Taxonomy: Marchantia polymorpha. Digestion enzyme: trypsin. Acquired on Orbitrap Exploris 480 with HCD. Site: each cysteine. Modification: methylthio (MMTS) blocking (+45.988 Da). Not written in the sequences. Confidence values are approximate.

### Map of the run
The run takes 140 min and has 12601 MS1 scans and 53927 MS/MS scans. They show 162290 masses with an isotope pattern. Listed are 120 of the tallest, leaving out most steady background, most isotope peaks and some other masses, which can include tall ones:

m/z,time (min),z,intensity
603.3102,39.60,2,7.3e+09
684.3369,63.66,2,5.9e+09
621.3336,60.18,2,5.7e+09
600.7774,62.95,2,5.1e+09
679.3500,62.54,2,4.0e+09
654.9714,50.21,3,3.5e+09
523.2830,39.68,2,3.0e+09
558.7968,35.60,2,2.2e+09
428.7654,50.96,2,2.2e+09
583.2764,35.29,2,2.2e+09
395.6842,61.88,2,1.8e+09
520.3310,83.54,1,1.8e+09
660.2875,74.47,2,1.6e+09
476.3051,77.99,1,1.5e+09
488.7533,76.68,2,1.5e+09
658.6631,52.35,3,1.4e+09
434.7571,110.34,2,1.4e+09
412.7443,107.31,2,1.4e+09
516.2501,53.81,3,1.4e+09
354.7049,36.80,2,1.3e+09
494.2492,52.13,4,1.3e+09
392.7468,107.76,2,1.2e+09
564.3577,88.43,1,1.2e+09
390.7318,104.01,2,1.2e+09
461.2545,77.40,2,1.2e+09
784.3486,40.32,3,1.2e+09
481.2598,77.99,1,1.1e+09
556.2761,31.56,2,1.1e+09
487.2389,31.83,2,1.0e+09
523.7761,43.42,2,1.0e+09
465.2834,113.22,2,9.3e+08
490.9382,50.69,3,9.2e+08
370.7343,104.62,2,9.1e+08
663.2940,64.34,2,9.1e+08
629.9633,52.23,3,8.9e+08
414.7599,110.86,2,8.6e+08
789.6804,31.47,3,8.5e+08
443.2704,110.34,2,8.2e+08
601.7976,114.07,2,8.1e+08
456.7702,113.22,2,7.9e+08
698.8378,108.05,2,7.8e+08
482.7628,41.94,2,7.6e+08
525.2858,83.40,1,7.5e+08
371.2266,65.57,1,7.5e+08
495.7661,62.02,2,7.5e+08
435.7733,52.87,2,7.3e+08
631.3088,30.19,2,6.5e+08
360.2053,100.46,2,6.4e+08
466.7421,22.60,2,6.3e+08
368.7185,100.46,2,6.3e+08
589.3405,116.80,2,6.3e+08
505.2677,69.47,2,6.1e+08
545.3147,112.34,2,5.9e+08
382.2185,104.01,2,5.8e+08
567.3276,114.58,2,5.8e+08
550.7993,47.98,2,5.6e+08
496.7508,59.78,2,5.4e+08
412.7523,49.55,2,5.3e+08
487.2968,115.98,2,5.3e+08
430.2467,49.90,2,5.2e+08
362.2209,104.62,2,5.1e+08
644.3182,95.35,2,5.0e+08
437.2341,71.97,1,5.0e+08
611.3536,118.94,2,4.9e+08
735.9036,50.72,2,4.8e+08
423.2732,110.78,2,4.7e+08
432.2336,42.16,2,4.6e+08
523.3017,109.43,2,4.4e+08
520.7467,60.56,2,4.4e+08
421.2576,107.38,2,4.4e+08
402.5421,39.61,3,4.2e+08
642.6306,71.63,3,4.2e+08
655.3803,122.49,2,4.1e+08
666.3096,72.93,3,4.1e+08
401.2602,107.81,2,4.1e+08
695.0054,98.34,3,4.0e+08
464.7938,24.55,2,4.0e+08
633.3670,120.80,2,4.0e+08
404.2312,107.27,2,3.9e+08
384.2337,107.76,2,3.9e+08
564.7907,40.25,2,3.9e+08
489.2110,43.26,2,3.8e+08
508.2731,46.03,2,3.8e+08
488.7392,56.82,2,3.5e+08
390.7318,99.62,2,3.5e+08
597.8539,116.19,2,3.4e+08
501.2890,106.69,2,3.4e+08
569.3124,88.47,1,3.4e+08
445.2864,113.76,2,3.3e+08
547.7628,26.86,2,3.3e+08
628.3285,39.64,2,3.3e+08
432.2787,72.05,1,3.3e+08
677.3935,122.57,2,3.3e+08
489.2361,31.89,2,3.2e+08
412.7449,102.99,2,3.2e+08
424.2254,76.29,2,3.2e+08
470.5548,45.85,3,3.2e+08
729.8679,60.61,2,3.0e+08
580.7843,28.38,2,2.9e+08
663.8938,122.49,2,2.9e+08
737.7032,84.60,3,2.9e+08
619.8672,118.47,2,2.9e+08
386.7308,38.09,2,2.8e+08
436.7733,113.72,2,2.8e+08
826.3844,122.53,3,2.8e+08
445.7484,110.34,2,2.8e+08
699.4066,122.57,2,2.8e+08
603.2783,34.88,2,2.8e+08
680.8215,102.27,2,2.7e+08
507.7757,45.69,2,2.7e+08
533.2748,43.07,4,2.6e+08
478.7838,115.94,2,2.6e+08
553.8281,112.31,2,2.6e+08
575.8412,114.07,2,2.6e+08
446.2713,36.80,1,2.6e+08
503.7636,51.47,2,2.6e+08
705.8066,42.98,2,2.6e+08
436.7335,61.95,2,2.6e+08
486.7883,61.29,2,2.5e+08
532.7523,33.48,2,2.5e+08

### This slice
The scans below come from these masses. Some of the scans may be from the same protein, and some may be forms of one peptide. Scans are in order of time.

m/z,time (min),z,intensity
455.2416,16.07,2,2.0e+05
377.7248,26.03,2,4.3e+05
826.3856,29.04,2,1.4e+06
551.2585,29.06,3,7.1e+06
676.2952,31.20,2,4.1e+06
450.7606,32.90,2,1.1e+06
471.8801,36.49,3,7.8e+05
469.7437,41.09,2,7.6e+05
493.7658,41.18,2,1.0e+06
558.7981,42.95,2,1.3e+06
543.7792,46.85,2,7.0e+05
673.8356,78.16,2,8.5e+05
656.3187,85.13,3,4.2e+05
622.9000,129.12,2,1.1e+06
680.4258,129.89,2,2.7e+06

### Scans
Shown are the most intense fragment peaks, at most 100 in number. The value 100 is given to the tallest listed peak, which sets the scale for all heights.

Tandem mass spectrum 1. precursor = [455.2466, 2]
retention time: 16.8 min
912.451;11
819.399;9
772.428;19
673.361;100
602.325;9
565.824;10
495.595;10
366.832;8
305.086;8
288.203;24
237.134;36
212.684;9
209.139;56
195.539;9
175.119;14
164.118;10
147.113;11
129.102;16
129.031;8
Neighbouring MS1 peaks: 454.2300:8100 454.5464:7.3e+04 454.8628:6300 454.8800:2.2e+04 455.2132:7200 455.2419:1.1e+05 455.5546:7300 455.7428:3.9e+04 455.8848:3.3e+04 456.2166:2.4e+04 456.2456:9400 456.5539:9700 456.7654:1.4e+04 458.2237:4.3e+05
Explained peaks:
- y1+ +R, 175.119
- y2+ +I, 288.203
- y5+ +ANE, 602.325
- y6+ +A, 673.361
- y7+ +V, 772.428
- b2+ +HV, 237.134
- a2+, 209.139
Top hit: HVAANEIR
Match confidence: 0.99
Source protein: Uncharacterized protein (Mp_3g16150, A0AAF6B1C5)

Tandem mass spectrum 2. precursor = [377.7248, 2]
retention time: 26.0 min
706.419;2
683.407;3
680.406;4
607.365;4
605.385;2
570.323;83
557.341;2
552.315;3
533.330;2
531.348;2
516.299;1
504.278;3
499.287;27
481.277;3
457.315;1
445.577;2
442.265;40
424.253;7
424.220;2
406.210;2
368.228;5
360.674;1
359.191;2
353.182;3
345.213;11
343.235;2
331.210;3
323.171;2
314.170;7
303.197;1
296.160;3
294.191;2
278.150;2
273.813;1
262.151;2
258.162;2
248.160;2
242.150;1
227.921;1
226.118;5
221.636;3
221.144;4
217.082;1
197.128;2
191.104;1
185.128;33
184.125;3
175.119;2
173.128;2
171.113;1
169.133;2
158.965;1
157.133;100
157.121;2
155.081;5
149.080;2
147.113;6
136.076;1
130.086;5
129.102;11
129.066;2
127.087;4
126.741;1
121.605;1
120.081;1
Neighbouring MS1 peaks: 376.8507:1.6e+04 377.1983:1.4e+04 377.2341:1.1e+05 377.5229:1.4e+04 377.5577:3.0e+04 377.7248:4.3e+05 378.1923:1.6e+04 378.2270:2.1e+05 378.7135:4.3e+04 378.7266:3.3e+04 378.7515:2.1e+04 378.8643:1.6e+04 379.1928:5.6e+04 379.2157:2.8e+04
Explained peaks:
- y1+ +K, 147.113
- y2+ +T, 248.160
- y3+ +P, 345.213
- y4+ +P, 442.265
- y4++, 221.636
- y5+ +G, 499.287
- y6+ +A, 570.323
- y7+ +L, 683.407
- b2+ +AL, 185.128
- y1-H2O+, 129.102
- y1-NH3+, 130.086
- y4-H2O+, 424.253
- y5-H2O+, 481.277
- y6-H2O+, 552.315
- a2+, 157.133
- internal GP-CO, 127.087
- internal AG, 129.066
- internal GP, 155.081
- internal AGP, 226.118
- internal LAG, 242.150
- internal PPT-H2O, 278.150
- internal PPT, 296.160
- internal AGPP, 323.171
- internal GPPT, 353.182
Top hit: ALAGPPTK
Match confidence: 0.99
Source protein: Clathrin adaptor alpha/beta/gamma-adaptin appendage Ig-like subdomain domain-containing protein (AXG93_4102s1020, A0A176VW45)

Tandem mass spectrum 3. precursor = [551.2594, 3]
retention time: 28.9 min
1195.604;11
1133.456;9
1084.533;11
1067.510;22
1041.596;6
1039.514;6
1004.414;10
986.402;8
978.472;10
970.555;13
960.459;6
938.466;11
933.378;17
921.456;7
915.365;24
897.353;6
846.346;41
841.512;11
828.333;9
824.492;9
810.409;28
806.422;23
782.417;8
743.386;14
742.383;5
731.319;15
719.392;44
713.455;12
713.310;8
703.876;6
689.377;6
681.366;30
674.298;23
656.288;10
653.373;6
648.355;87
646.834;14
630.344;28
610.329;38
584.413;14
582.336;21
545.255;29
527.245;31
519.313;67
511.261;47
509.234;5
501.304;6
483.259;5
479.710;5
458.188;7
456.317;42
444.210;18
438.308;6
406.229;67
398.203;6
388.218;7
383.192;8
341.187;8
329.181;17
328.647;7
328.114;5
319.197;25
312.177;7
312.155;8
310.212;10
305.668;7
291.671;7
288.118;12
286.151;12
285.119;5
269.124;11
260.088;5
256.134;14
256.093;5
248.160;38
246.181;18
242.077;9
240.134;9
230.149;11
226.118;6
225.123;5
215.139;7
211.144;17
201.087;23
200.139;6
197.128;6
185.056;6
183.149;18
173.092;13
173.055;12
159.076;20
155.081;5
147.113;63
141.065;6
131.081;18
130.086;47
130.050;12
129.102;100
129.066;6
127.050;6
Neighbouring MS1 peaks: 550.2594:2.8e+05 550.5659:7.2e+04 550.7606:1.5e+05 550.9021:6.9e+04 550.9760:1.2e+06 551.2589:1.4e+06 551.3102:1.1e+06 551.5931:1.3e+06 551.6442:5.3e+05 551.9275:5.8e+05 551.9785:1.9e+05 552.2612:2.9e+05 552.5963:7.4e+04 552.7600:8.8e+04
Explained peaks:
- y1+ +K, 147.113
- y2+ +T, 248.160
- y3+ +A, 319.197
- y4+ +S, 406.229
- y5+ +L, 519.313
- y6+ +E, 648.355
- y7+ +A, 719.392
- y8+ +S, 806.422
- y9+ +D, 921.456
- y10+ +G, 978.472
- b2+ +KA, 200.139
- b3+ +E, 329.181
- b4+ +D, 444.210
- b5+ +T, 545.255
- b6+ +E, 674.298
- b7+ +G, 731.319
- b8+ +D, 846.346
- b9+ +S, 933.378
- b10+ +A, 1004.414
- b11+ +E, 1133.456
- y1-H2O+, 129.102
- y1-NH3+, 130.086
- y2-H2O+, 230.149
- y4-H2O+, 388.218
- y5-H2O+, 501.304
- y6-H2O+, 630.344
- y10-H2O+, 960.459
- b3-NH3+, 312.155
- b5-H2O+, 527.245
- b6-H2O+, 656.288
- b6-H2O++, 328.647
- b7-H2O+, 713.310
- b8-H2O+, 828.333
- b9-H2O+, 915.365
- b9-H2O++, 458.188
- b10-H2O+, 986.402
- internal SA-CO, 131.081
- internal SA-H2O, 141.065
- internal AT-H2O, 155.081
- internal SA, 159.076
- internal GD, 173.055
- internal AT, 173.092
- internal AE, 201.087
- internal GDS-H2O, 242.077
- internal GDS, 260.088
- internal TEG, 288.118
Top hit: KAEDTEGDSAELSATK
Match confidence: 0.99
Source protein: Clathrin adaptor alpha/beta/gamma-adaptin appendage Ig-like subdomain domain-containing protein (AXG93_4102s1020, A0A176VW45)
Further peaks fit a co-eluting peptide: ERPQVAEQEKPIVK, charge 3, m/z 550.98; its peaks: y2+ 246.181, b2+ 286.151, y4+ 456.317, b4+ 511.261, y5+ 584.413, b5+ 610.329, b6+ 681.366, y6+ 713.455, b7+ 810.409, y7+ 841.512, b8+ 938.466, y8+ 970.555, y9+ 1041.596, b9+ 1067.510, b10+ 1195.604

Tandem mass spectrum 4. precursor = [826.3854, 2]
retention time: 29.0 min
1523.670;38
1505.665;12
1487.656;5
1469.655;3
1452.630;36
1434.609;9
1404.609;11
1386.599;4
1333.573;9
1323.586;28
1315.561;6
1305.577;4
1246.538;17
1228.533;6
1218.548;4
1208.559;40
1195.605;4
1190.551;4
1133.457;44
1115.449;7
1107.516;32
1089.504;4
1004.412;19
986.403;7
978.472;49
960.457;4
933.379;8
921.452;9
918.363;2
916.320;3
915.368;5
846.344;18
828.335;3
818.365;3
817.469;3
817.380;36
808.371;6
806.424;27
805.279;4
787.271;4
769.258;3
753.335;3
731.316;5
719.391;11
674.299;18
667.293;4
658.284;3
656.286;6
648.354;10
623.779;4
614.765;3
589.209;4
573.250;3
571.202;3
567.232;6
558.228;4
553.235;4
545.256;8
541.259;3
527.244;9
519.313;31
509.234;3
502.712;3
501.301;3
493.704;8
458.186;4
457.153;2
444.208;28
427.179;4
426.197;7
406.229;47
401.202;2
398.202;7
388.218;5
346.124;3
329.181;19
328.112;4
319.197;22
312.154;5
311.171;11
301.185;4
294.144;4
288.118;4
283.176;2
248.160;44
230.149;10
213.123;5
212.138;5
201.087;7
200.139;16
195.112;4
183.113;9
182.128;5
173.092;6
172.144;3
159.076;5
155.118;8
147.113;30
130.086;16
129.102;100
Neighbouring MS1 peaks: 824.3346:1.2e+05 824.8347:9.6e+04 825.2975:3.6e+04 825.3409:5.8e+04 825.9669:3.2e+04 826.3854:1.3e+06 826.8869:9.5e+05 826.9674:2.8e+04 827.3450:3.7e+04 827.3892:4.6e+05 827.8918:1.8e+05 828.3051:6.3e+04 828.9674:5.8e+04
Same neutral mass as scan 3, in a different charge state and at about the same time. Recurring here: that scan's y3+, y4+, y5+, y6+, y7+, y8+, y9+ and y10+.
Explained peaks:
- y1+ +K, 147.113
- y2+ +T, 248.160
- y3+ +A, 319.197
- y4+ +S, 406.229
- y5+ +L, 519.313
- y6+ +E, 648.354
- y7+ +A, 719.391
- y8+ +S, 806.424
- y9+ +D, 921.452
- y10+ +G, 978.472
- y11+ +E, 1107.516
- y12+ +T, 1208.559
- y13+ +D, 1323.586
- y14+ +E, 1452.630
- y15+ +A, 1523.670
- b2+ +KA, 200.139
- b3+ +E, 329.181
- b4+ +D, 444.208
- b5+ +T, 545.256
- b6+ +E, 674.299
- b7+ +G, 731.316
- b8+ +D, 846.344
- b9+ +S, 933.379
- b10+ +A, 1004.412
- b10++, 502.712
- b11+ +E, 1133.457
- b11++, 567.232
- b12+ +L, 1246.538
- b12++, 623.779
- b13+ +S, 1333.573
- b13++, 667.293
- b14+ +A, 1404.609
- b15+ +T, 1505.665
- b15++, 753.335
- y1-H2O+, 129.102
- y1-NH3+, 130.086
- y2-H2O+, 230.149
- y4-H2O+, 388.218
- y5-H2O+, 501.301
- y10-H2O+, 960.457
- y11-H2O+, 1089.504
- y12-H2O+, 1190.551
- y13-H2O+, 1305.577
- y14-H2O+, 1434.609
- b2-H2O+, 182.128
- b2-NH3+, 183.113
- b3-H2O+, 311.171
- b3-NH3+, 312.154
- b4-H2O+, 426.197
- b4-NH3+, 427.179
- b5-H2O+, 527.244
- b6-H2O+, 656.286
- b8-H2O+, 828.335
- b9-H2O+, 915.368
- b9-H2O++, 458.186
- b10-H2O+, 986.403
- b10-H2O++, 493.704
- b11-H2O+, 1115.449
- b11-H2O++, 558.228
- b12-H2O+, 1228.533
- b12-H2O++, 614.765
- b13-H2O+, 1315.561
- b13-H2O++, 658.284
- b14-H2O+, 1386.599
- b15-H2O+, 1487.656
- a2+, 172.144
- a3+, 301.185
- a12+, 1218.548
- prec-H2O++, 817.380
- internal SA, 159.076
- internal AT, 173.092
- internal AE, 201.087
- internal TEG, 288.118
- internal EDT-H2O, 328.112
- internal EDT, 346.124
- internal SAEL, 401.202
Top hit: KAEDTEGDSAELSATK
Match confidence: 0.99
Source protein: Clathrin adaptor alpha/beta/gamma-adaptin appendage Ig-like subdomain domain-containing protein (AXG93_4102s1020, A0A176VW45)

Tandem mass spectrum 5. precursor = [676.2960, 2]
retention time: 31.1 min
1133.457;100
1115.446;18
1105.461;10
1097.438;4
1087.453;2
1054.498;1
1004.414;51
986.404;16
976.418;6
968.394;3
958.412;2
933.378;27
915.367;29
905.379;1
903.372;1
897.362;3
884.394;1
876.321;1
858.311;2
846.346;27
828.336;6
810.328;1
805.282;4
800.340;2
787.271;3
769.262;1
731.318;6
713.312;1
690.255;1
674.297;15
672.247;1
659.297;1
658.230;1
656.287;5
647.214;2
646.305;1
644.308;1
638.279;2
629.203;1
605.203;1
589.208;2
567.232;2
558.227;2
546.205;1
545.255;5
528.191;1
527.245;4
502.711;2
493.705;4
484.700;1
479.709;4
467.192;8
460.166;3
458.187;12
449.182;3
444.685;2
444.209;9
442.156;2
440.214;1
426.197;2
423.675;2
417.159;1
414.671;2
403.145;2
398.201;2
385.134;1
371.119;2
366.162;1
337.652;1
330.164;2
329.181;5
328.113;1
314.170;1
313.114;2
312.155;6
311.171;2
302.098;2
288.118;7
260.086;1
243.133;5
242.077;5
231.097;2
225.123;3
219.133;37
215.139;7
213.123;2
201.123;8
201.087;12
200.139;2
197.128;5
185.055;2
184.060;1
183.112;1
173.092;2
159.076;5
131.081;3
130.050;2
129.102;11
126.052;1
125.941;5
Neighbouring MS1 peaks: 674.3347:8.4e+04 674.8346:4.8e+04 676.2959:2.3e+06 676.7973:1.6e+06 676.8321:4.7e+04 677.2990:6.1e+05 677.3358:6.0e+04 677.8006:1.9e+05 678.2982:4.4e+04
Compared with scan 4, the neutral mass is about 300.18 Da lighter. Recurring here: scan 4's b6+, b7+, b8+, b9+, b10+, b10++, b11+ and b11++. Moved by the same mass: scan 4's y5+ to 219.133 (y2+ here).
Explained peaks:
- y2+ +LS, 219.133
- b2+ +KA, 200.139
- b3+ +E, 329.181
- b4+ +D, 444.209
- b5+ +T, 545.255
- b6+ +E, 674.297
- b6++, 337.652
- b7+ +G, 731.318
- b7++, 366.162
- b8+ +D, 846.346
- b8++, 423.675
- b9+ +S, 933.378
- b9++, 467.192
- b10+ +A, 1004.414
- b10++, 502.711
- b11+ +E, 1133.457
- b11++, 567.232
- y2-H2O+, 201.123
- y3-H2O+, 330.164
- b2-NH3+, 183.112
- b3-H2O+, 311.171
- b3-NH3+, 312.155
- b4-H2O+, 426.197
- b5-H2O+, 527.245
- b6-H2O+, 656.287
- b7-H2O+, 713.312
- b8-H2O+, 828.336
- b8-H2O++, 414.671
- b9-H2O+, 915.367
- b9-H2O++, 458.187
- b10-H2O+, 986.404
- b10-H2O++, 493.705
- b11-H2O+, 1115.446
- b11-H2O++, 558.227
- a6+, 646.305
- a9+, 905.379
- a10+, 976.418
- a11+, 1105.461
- internal SA-CO, 131.081
- internal SA, 159.076
- internal AE-CO, 173.092
- internal AE, 201.087
- internal EL-CO, 215.139
- internal EL-H2O, 225.123
- internal TE, 231.097
- internal GDS-H2O, 242.077
- internal EL, 243.133
- internal GDS, 260.086
- internal TEG, 288.118
- internal EGD, 302.098
- internal AEL, 314.170
- internal DTEG, 403.145
- internal AEDT, 417.159
Top hit: KAEDTEGDSAELS
Match confidence: 0.99
Source protein: Clathrin adaptor alpha/beta/gamma-adaptin appendage Ig-like subdomain domain-containing protein (AXG93_4102s1020, A0A176VW45)

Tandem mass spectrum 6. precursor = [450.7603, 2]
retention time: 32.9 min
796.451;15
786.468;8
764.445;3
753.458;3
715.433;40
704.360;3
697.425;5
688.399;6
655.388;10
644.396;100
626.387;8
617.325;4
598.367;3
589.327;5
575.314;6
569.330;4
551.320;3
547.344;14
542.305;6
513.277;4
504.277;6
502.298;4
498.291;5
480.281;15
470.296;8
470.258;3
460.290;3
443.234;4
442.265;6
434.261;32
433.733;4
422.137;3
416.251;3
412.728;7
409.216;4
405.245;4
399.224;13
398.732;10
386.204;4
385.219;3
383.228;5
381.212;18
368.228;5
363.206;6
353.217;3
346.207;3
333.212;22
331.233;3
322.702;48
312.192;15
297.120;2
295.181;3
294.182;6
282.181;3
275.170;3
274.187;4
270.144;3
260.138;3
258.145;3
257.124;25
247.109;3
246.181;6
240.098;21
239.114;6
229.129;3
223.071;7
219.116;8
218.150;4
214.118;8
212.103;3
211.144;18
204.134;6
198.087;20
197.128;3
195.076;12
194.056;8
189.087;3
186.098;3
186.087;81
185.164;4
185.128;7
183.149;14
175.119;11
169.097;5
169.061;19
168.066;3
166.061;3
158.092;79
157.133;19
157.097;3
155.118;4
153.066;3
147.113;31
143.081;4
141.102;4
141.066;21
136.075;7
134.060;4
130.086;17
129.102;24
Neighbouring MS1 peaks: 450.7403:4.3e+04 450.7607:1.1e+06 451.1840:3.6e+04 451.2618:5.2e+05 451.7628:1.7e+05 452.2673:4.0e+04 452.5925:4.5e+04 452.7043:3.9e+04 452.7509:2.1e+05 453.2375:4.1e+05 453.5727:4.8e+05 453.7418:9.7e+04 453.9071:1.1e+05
Explained peaks:
- y1+ +K, 147.113
- y2+ +V, 246.181
- y3+ +S, 333.212
- y4+ +T, 434.261
- y5+ +L, 547.344
- y6+ +P, 644.396
- y6++, 322.702
- y7+ +A, 715.433
- y8+ +A, 786.468
- b2+ +NA, 186.087
- b3+ +A, 257.124
- y1-H2O+, 129.102
- y1-NH3+, 130.086
- y4-H2O+, 416.251
- y6-H2O+, 626.387
- y7-H2O+, 697.425
- b2-NH3+, 169.061
- b3-H2O+, 239.114
- b3-NH3+, 240.098
- a2+, 158.092
- a3+, 229.129
- internal AP-CO, 141.102
- internal AA, 143.081
- internal AP, 169.097
- internal PL-CO, 183.149
- internal TS, 189.087
- internal PL, 211.144
- internal APL, 282.181
- internal PLT-H2O, 294.182
- internal PLT, 312.192
- internal AAPL, 353.217
- internal APLT, 383.228
- internal PLTS, 399.224
- internal PLTSV, 498.291
Top hit: NAAPLTSVK
Match confidence: 0.99
Source protein: Clathrin adaptor alpha/beta/gamma-adaptin appendage Ig-like subdomain domain-containing protein (AXG93_4102s1020, A0A176VW45)

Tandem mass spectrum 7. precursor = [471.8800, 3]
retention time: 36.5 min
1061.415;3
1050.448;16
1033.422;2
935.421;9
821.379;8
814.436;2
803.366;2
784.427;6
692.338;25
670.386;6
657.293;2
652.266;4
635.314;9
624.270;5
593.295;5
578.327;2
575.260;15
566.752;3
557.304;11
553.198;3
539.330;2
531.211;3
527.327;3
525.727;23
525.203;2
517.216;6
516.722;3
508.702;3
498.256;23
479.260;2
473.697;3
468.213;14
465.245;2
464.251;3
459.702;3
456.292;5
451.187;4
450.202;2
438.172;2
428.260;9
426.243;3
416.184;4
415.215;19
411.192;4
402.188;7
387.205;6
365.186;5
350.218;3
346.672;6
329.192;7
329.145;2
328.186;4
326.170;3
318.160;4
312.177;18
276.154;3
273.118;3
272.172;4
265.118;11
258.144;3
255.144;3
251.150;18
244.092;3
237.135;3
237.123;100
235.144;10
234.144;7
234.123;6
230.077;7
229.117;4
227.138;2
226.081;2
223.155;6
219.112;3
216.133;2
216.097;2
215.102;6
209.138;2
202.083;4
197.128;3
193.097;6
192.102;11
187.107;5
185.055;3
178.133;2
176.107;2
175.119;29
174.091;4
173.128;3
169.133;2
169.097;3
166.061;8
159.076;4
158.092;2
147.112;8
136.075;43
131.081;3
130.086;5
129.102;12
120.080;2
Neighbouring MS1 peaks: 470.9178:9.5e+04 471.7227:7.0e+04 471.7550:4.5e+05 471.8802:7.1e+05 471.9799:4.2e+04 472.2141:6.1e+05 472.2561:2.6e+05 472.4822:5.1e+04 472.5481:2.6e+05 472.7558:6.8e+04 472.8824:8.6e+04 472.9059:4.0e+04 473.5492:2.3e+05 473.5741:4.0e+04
Explained peaks: nothing assigned
Top hit: unassigned

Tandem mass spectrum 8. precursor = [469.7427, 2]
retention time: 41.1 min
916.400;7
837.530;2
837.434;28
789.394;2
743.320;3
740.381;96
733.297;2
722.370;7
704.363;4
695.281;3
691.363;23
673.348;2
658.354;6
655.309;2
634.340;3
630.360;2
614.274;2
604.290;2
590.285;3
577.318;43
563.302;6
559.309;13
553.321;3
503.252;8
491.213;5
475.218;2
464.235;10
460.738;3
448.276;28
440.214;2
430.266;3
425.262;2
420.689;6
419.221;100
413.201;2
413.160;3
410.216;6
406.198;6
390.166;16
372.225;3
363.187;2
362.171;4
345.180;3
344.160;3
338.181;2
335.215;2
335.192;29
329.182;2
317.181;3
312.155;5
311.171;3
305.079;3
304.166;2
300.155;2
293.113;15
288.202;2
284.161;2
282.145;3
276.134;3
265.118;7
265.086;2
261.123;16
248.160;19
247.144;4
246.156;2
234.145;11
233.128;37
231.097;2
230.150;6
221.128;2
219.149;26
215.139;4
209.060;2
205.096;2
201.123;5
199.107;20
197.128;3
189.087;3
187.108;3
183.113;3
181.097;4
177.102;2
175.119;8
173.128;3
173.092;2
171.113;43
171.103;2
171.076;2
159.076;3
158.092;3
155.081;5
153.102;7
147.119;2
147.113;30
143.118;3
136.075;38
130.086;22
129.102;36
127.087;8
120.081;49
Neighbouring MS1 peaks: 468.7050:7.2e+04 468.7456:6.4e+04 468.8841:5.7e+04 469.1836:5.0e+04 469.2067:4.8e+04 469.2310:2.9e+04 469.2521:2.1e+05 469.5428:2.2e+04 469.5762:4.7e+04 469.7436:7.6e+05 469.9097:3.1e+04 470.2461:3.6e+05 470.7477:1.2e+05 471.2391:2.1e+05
Explained peaks:
- y1+ +K, 147.113
- y2+ +T, 248.160
- y3+ +S, 335.192
- y4+ +L, 448.276
- y5+ +E, 577.318
- y6+ +Y, 740.381
- y7+ +P, 837.434
- y7++, 419.221
- b2+ +TP, 199.107
- b3+ +Y, 362.171
- b4+ +E, 491.213
- y1-H2O+, 129.102
- y1-NH3+, 130.086
- y2-H2O+, 230.150
- y3-H2O+, 317.181
- y4-H2O+, 430.266
- y5-H2O+, 559.309
- y6-H2O+, 722.370
- y7-H2O++, 410.216
- b2-H2O+, 181.097
- b3-H2O+, 344.160
- a2+, 171.113
- prec-H2O++, 460.738
- internal ST-H2O, 171.076
- internal LS-CO, 173.128
- internal LS-H2O, 183.113
- internal ST, 189.087
- internal LS, 201.123
- internal PY-CO, 233.128
- internal PY, 261.123
- internal YE-CO, 265.118
- internal YE, 293.113
- internal PYE, 390.166
- internal YEL, 406.198
- internal PYEL, 503.252
- internal PYELS, 590.285
- immonium Y, 136.075
Top hit: TPYELSTK
Match confidence: 0.99
Source protein: CTP synthase (AXG93_1923s1840, A0A176VDH8)
Further peaks fit a co-eluting peptide: VFGAVTESK, charge 2, m/z 469.25; its peaks: y2+ 234.145, b2+ 247.144, b3+ 304.166, y3+ 363.187, y4+ 464.235, y5+ 563.302, y6+ 634.340, y7+ 691.363, b7+ 704.363

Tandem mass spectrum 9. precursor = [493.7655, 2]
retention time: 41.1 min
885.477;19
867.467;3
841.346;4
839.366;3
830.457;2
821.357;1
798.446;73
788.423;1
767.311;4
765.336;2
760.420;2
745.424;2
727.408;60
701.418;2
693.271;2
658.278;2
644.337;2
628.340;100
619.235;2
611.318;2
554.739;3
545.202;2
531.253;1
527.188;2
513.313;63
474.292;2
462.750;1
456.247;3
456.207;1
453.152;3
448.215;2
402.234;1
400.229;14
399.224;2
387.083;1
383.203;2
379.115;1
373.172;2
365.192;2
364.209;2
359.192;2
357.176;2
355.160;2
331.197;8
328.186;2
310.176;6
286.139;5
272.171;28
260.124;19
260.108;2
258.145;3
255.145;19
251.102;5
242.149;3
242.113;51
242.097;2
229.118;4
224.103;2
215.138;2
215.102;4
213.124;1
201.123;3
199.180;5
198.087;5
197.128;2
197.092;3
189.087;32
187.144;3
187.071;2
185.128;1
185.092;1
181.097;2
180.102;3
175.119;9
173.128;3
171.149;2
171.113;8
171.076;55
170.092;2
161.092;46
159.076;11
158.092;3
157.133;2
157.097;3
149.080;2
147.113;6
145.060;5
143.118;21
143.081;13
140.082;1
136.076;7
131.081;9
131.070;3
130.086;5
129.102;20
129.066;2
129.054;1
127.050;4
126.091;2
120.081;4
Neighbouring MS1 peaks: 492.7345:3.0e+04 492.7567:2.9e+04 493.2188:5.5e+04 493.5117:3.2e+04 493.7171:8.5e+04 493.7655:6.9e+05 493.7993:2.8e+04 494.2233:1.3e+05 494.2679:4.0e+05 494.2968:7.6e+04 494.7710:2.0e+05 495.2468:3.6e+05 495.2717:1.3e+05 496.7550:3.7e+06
Explained peaks:
- y1+ +R, 175.119
- y2+ +P, 272.171
- y3+ +Q, 400.229
- y4+ +L, 513.313
- y5+ +D, 628.340
- y6+ +V, 727.408
- y6++, 364.209
- y7+ +A, 798.446
- y8+ +S, 885.477
- b2+ +TS, 189.087
- b3+ +A, 260.124
- b4+ +V, 359.192
- y1-NH3+, 158.092
- y2-NH3+, 255.145
- y3-NH3+, 383.203
- y5-NH3+, 611.318
- y8-H2O+, 867.467
- b2-H2O+, 171.076
- b3-H2O+, 242.113
- b5-H2O+, 456.207
- a2+, 161.092
- a4+, 331.197
- internal SA-CO, 131.081
- internal AV-CO, 143.118
- internal SA, 159.076
- internal AV, 171.113
- internal DL-CO, 201.123
- internal VD, 215.102
- internal DL, 229.118
- internal LQ, 242.149
- internal SAV, 258.145
- internal AVD, 286.139
- internal VDL, 328.186
- internal DLQ, 357.176
- internal SAVD, 373.172
- internal AVDL, 399.224
- internal VDLQ, 456.247
Top hit: TSAVDLQPR
Match confidence: 0.99
Source protein: DUF668 domain-containing protein (Mp_1g24740, A0AAF6ATX9)

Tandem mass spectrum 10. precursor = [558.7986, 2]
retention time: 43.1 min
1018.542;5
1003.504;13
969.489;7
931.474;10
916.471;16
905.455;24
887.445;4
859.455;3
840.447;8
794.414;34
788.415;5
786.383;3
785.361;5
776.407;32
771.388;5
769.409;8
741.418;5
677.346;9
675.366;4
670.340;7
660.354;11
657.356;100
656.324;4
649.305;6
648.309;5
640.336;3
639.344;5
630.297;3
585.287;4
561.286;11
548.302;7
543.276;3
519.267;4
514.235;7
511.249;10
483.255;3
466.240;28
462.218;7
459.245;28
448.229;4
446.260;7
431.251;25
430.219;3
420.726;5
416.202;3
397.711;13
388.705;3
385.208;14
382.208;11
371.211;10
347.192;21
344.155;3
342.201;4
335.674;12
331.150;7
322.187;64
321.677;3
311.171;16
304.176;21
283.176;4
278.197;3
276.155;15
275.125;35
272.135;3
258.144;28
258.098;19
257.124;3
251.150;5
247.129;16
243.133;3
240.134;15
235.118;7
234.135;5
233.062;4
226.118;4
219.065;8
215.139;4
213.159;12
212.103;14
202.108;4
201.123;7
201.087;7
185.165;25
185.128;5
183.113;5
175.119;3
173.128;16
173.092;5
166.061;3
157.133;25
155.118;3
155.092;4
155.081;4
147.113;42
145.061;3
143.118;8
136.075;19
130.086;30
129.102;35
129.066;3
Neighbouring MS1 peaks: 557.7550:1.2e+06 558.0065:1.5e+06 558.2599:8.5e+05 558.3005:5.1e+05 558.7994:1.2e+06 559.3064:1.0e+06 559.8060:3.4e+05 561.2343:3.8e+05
Explained peaks:
- y1+ +K, 147.113
- y2+ +E, 276.155
- y3+ +A, 347.192
- y4+ +D, 462.218
- y5+ +V, 561.286
- y6+ +V, 660.354
- y7+ +Q, 788.415
- y8+ +A, 859.455
- y9+ +G, 916.471
- y10+ +S, 1003.504
- b2+ +LS, 201.123
- b3+ +G, 258.144
- y1-H2O+, 129.102
- y1-NH3+, 130.086
- y5-H2O+, 543.276
- y6-H2O++, 321.677
- y7-NH3+, 771.388
- b2-H2O+, 183.113
- b3-H2O+, 240.134
- b4-H2O+, 311.171
- a2+, 173.128
- internal GAQ, 257.124
- internal SGAQ, 344.155
- internal VVDA, 385.208
Top hit: LSGAQVVDAEK
Match confidence: 0.99
Source protein: Uncharacterized protein (AXG93_4242s1010, A0A176VVK0)

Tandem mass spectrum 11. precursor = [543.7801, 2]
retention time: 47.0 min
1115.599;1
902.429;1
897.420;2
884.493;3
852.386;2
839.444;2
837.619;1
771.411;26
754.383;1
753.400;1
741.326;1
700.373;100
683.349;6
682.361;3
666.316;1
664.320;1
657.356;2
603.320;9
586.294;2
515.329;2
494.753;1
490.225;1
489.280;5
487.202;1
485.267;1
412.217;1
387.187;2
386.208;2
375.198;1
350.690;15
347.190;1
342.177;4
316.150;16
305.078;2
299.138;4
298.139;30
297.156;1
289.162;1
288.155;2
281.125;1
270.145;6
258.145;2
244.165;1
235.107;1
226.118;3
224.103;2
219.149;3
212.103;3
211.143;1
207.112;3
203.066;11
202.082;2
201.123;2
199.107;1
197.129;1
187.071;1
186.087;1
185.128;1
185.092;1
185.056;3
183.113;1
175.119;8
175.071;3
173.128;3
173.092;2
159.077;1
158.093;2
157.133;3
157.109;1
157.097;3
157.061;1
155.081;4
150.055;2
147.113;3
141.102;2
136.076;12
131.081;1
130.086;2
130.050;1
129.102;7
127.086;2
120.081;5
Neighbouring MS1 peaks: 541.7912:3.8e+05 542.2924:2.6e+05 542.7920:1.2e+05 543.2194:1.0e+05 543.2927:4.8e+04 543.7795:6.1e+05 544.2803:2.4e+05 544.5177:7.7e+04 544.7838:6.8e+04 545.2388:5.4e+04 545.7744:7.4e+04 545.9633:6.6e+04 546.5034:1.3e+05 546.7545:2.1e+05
Explained peaks:
- y1+ +R, 175.119
- y2+ +N, 289.162
- y4+ +SL, 489.280
- y5+ +N, 603.320
- y6+ +P, 700.373
- y6++, 350.690
- y7+ +A, 771.411
- y7++, 386.208
- y8+ +L, 884.493
- b2+ +DS, 203.066
- b3+ +L, 316.150
- b4+ +A, 387.187
- y1-H2O+, 157.109
- y1-NH3+, 158.093
- y5-NH3+, 586.294
- y6-H2O+, 682.361
- y6-NH3+, 683.349
- y6-NH3++, 342.177
- y7-H2O+, 753.400
- y7-NH3+, 754.383
- b2-H2O+, 185.056
- b3-H2O+, 298.139
- a2+, 175.071
- a3+, 288.155
- internal LA-CO, 157.133
- internal SL-CO, 173.128
- internal SL-H2O, 183.113
- internal LA, 185.128
- internal SL, 201.123
- internal NS, 202.082
- internal PN, 212.103
- internal PNSL, 412.217
Top hit: DSLAPNSLNR
Match confidence: 0.99
Source protein: Cation efflux protein transmembrane domain-containing protein (AXG93_4324s1050, A0A176VZW9)

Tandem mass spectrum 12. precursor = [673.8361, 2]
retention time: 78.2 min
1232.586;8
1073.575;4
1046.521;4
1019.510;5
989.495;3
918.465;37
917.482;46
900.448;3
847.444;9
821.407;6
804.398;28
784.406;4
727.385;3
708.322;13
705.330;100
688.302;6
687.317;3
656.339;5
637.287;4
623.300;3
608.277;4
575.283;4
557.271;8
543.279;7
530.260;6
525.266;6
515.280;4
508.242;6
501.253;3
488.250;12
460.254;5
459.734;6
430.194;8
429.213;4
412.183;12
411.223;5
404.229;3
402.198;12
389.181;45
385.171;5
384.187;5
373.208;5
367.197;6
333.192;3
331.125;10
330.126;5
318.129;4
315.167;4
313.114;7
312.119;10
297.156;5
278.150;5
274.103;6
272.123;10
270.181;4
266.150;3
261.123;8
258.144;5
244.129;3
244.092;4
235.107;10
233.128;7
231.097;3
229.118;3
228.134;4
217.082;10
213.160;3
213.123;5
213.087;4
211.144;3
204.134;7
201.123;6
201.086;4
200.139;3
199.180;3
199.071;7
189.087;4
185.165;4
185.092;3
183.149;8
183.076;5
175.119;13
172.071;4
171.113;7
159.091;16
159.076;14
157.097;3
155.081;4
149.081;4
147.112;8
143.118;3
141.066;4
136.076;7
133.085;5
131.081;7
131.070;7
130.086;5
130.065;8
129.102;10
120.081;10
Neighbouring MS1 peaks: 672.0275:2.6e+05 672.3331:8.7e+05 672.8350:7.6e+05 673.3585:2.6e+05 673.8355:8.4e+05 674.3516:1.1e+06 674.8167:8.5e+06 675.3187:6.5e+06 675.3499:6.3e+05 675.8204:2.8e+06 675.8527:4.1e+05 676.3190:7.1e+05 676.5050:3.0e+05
Explained peaks:
- y1+ +R, 175.119
- y6+, 608.277
- y7+ +P, 705.330
- y8+ +V, 804.398
- y9+ +L, 917.482
- y11+ +GV, 1073.575
- b2+ +SA, 159.076
- b3+ +D, 274.103
- b4+ +G, 331.125
- b5+ +V, 430.194
- b6+ +L, 543.279
- y7-H2O+, 687.317
- y7-NH3+, 688.302
- y9-NH3+, 900.448
- b2-H2O+, 141.066
- b4-H2O+, 313.114
- b5-H2O+, 412.183
- b6-H2O+, 525.266
- a2+, 131.081
- a5+, 402.198
- a6+, 515.280
- internal ADG, 244.092
- internal GVL, 270.181
- internal DGV, 272.123
- immonium F, 120.081
Top hit: SADGVLVPGGFGDR
Match confidence: 0.99
Source protein: CTP synthase (AXG93_1923s1840, A0A176VDH8)

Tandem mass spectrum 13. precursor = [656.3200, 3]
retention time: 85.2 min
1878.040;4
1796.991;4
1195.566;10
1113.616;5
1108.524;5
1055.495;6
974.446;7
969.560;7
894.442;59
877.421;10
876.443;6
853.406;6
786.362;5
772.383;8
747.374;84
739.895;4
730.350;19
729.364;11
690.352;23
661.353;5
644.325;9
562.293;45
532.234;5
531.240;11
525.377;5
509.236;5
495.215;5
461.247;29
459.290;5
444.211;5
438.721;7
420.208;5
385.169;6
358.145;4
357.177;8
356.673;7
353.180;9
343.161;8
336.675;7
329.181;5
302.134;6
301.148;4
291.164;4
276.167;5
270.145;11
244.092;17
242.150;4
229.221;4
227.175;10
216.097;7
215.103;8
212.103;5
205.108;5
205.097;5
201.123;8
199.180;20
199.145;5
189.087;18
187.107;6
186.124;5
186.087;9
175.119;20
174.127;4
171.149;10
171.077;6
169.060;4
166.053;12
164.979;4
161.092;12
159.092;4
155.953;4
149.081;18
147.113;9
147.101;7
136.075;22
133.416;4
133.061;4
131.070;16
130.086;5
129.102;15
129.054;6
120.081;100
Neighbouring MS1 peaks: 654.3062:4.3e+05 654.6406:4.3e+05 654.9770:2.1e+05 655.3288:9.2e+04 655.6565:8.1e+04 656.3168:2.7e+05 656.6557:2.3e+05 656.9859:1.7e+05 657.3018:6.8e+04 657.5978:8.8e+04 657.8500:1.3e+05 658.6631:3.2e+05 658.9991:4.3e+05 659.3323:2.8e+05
Explained peaks:
- y1+ +R, 175.119
- y2+ +T, 276.167
- y4+ +GQ, 461.247
- y5+ +T, 562.293
- y6+ +Q, 690.352
- y7+ +G, 747.374
- y8+ +F, 894.442
- y11+ +SDV, 1195.566
- b2+ +ST, 189.087
- b5+ +VDQ, 531.240
- b6+ +L, 644.325
- b7+ +Q, 772.383
- b9+ +SD, 974.446
- y6-H2O++, 336.675
- y7-H2O+, 729.364
- y7-NH3+, 730.350
- y8-NH3+, 877.421
- y8-H2O++, 438.721
- b2-H2O+, 171.077
- b3-H2O+, 270.145
- b4-H2O+, 385.169
- b10-H2O+, 1055.495
- a2+, 161.092
- internal GQ, 186.087
- internal VD-CO, 187.107
- internal TV, 201.123
- internal FG, 205.097
- internal VD, 215.103
- internal QS, 216.097
- internal QL, 242.150
- internal DQ, 244.092
- internal SDV, 302.134
- internal LQS, 329.181
- internal VDQ, 343.161
- internal DQL, 357.177
- internal TVDQ, 444.211
- immonium F, 120.081
Top hit: STVDQLQSDVFGQTGQTR
Match confidence: 0.99
Source protein: DUF668 domain-containing protein (Mp_1g24740, A0AAF6ATX9)

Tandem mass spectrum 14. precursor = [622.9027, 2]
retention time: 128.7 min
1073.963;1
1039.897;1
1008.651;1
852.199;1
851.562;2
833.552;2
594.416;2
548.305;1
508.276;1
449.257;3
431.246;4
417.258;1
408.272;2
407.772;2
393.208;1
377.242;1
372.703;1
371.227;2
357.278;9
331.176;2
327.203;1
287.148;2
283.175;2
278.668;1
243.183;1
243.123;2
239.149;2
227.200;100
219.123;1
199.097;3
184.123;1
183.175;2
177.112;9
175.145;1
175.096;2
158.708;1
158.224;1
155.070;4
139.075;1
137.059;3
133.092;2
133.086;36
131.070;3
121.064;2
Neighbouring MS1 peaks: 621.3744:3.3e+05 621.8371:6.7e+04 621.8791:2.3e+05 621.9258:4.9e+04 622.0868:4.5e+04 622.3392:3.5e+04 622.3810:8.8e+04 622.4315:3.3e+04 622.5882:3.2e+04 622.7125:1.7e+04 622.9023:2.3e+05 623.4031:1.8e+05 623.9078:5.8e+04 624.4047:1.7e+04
Explained peaks: nothing assigned
Top hit: unidentified

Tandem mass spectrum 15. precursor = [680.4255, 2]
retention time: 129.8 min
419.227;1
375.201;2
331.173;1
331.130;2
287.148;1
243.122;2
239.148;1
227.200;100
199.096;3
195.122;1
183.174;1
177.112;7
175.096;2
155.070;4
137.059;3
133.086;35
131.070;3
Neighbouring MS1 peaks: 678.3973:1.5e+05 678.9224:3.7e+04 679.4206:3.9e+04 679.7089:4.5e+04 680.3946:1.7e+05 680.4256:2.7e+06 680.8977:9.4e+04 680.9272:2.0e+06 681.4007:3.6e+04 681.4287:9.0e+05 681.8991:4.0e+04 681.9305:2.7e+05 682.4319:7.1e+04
Explained peaks: nothing assigned
Top hit: no peptide assigned

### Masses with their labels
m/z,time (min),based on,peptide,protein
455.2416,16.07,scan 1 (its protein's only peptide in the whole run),HVAANEIR,Uncharacterized protein (A0AAF6B1C5) (rests on one peptide)
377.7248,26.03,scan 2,ALAGPPTK,Clathrin adaptor alpha/beta/gamma-adaptin appendage Ig-like subdomain domain-containing protein (A0A176VW45)
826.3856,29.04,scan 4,KAEDTEGDSAELSATK,Clathrin adaptor alpha/beta/gamma-adaptin appendage Ig-like subdomain domain-containing protein (A0A176VW45)
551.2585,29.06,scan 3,KAEDTEGDSAELSATK,Clathrin adaptor alpha/beta/gamma-adaptin appendage Ig-like subdomain domain-containing protein (A0A176VW45)
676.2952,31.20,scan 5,KAEDTEGDSAELS,Clathrin adaptor alpha/beta/gamma-adaptin appendage Ig-like subdomain domain-containing protein (A0A176VW45)
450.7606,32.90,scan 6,NAAPLTSVK,Clathrin adaptor alpha/beta/gamma-adaptin appendage Ig-like subdomain domain-containing protein (A0A176VW45)
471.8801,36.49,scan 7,no label,-
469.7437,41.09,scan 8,TPYELSTK,CTP synthase (A0A176VDH8)
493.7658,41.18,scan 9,TSAVDLQPR,DUF668 domain-containing protein (A0AAF6ATX9)
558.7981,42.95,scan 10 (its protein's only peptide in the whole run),LSGAQVVDAEK,Uncharacterized protein (A0A176VVK0) (rests on one peptide)
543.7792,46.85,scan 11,DSLAPNSLNR,Cation efflux protein transmembrane domain-containing protein (A0A176VZW9)
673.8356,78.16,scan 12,SADGVLVPGGFGDR,CTP synthase (A0A176VDH8)
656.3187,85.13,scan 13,STVDQLQSDVFGQTGQTR,DUF668 domain-containing protein (A0AAF6ATX9)
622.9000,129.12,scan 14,no label,-
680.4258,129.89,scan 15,no label,-

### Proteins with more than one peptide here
- Scans 2, 3, 4, 5 and 6: 4 peptides of Clathrin adaptor alpha/beta/gamma-adaptin appendage Ig-like subdomain domain-containing protein (AXG93_4102s1020, A0A176VW45). These scans cover residues 687-702, 901-909 and 994-1001 of its 1099 residues.
- Scans 8 and 12: 2 peptides of CTP synthase (AXG93_1923s1840, A0A176VDH8). These scans cover residues 364-377 and 565-572 of its 684 residues.
- Scans 9 and 13: 2 peptides of DUF668 domain-containing protein (Mp_1g24740, A0AAF6ATX9). These scans cover residues 422-430 and 441-458 of its 638 residues.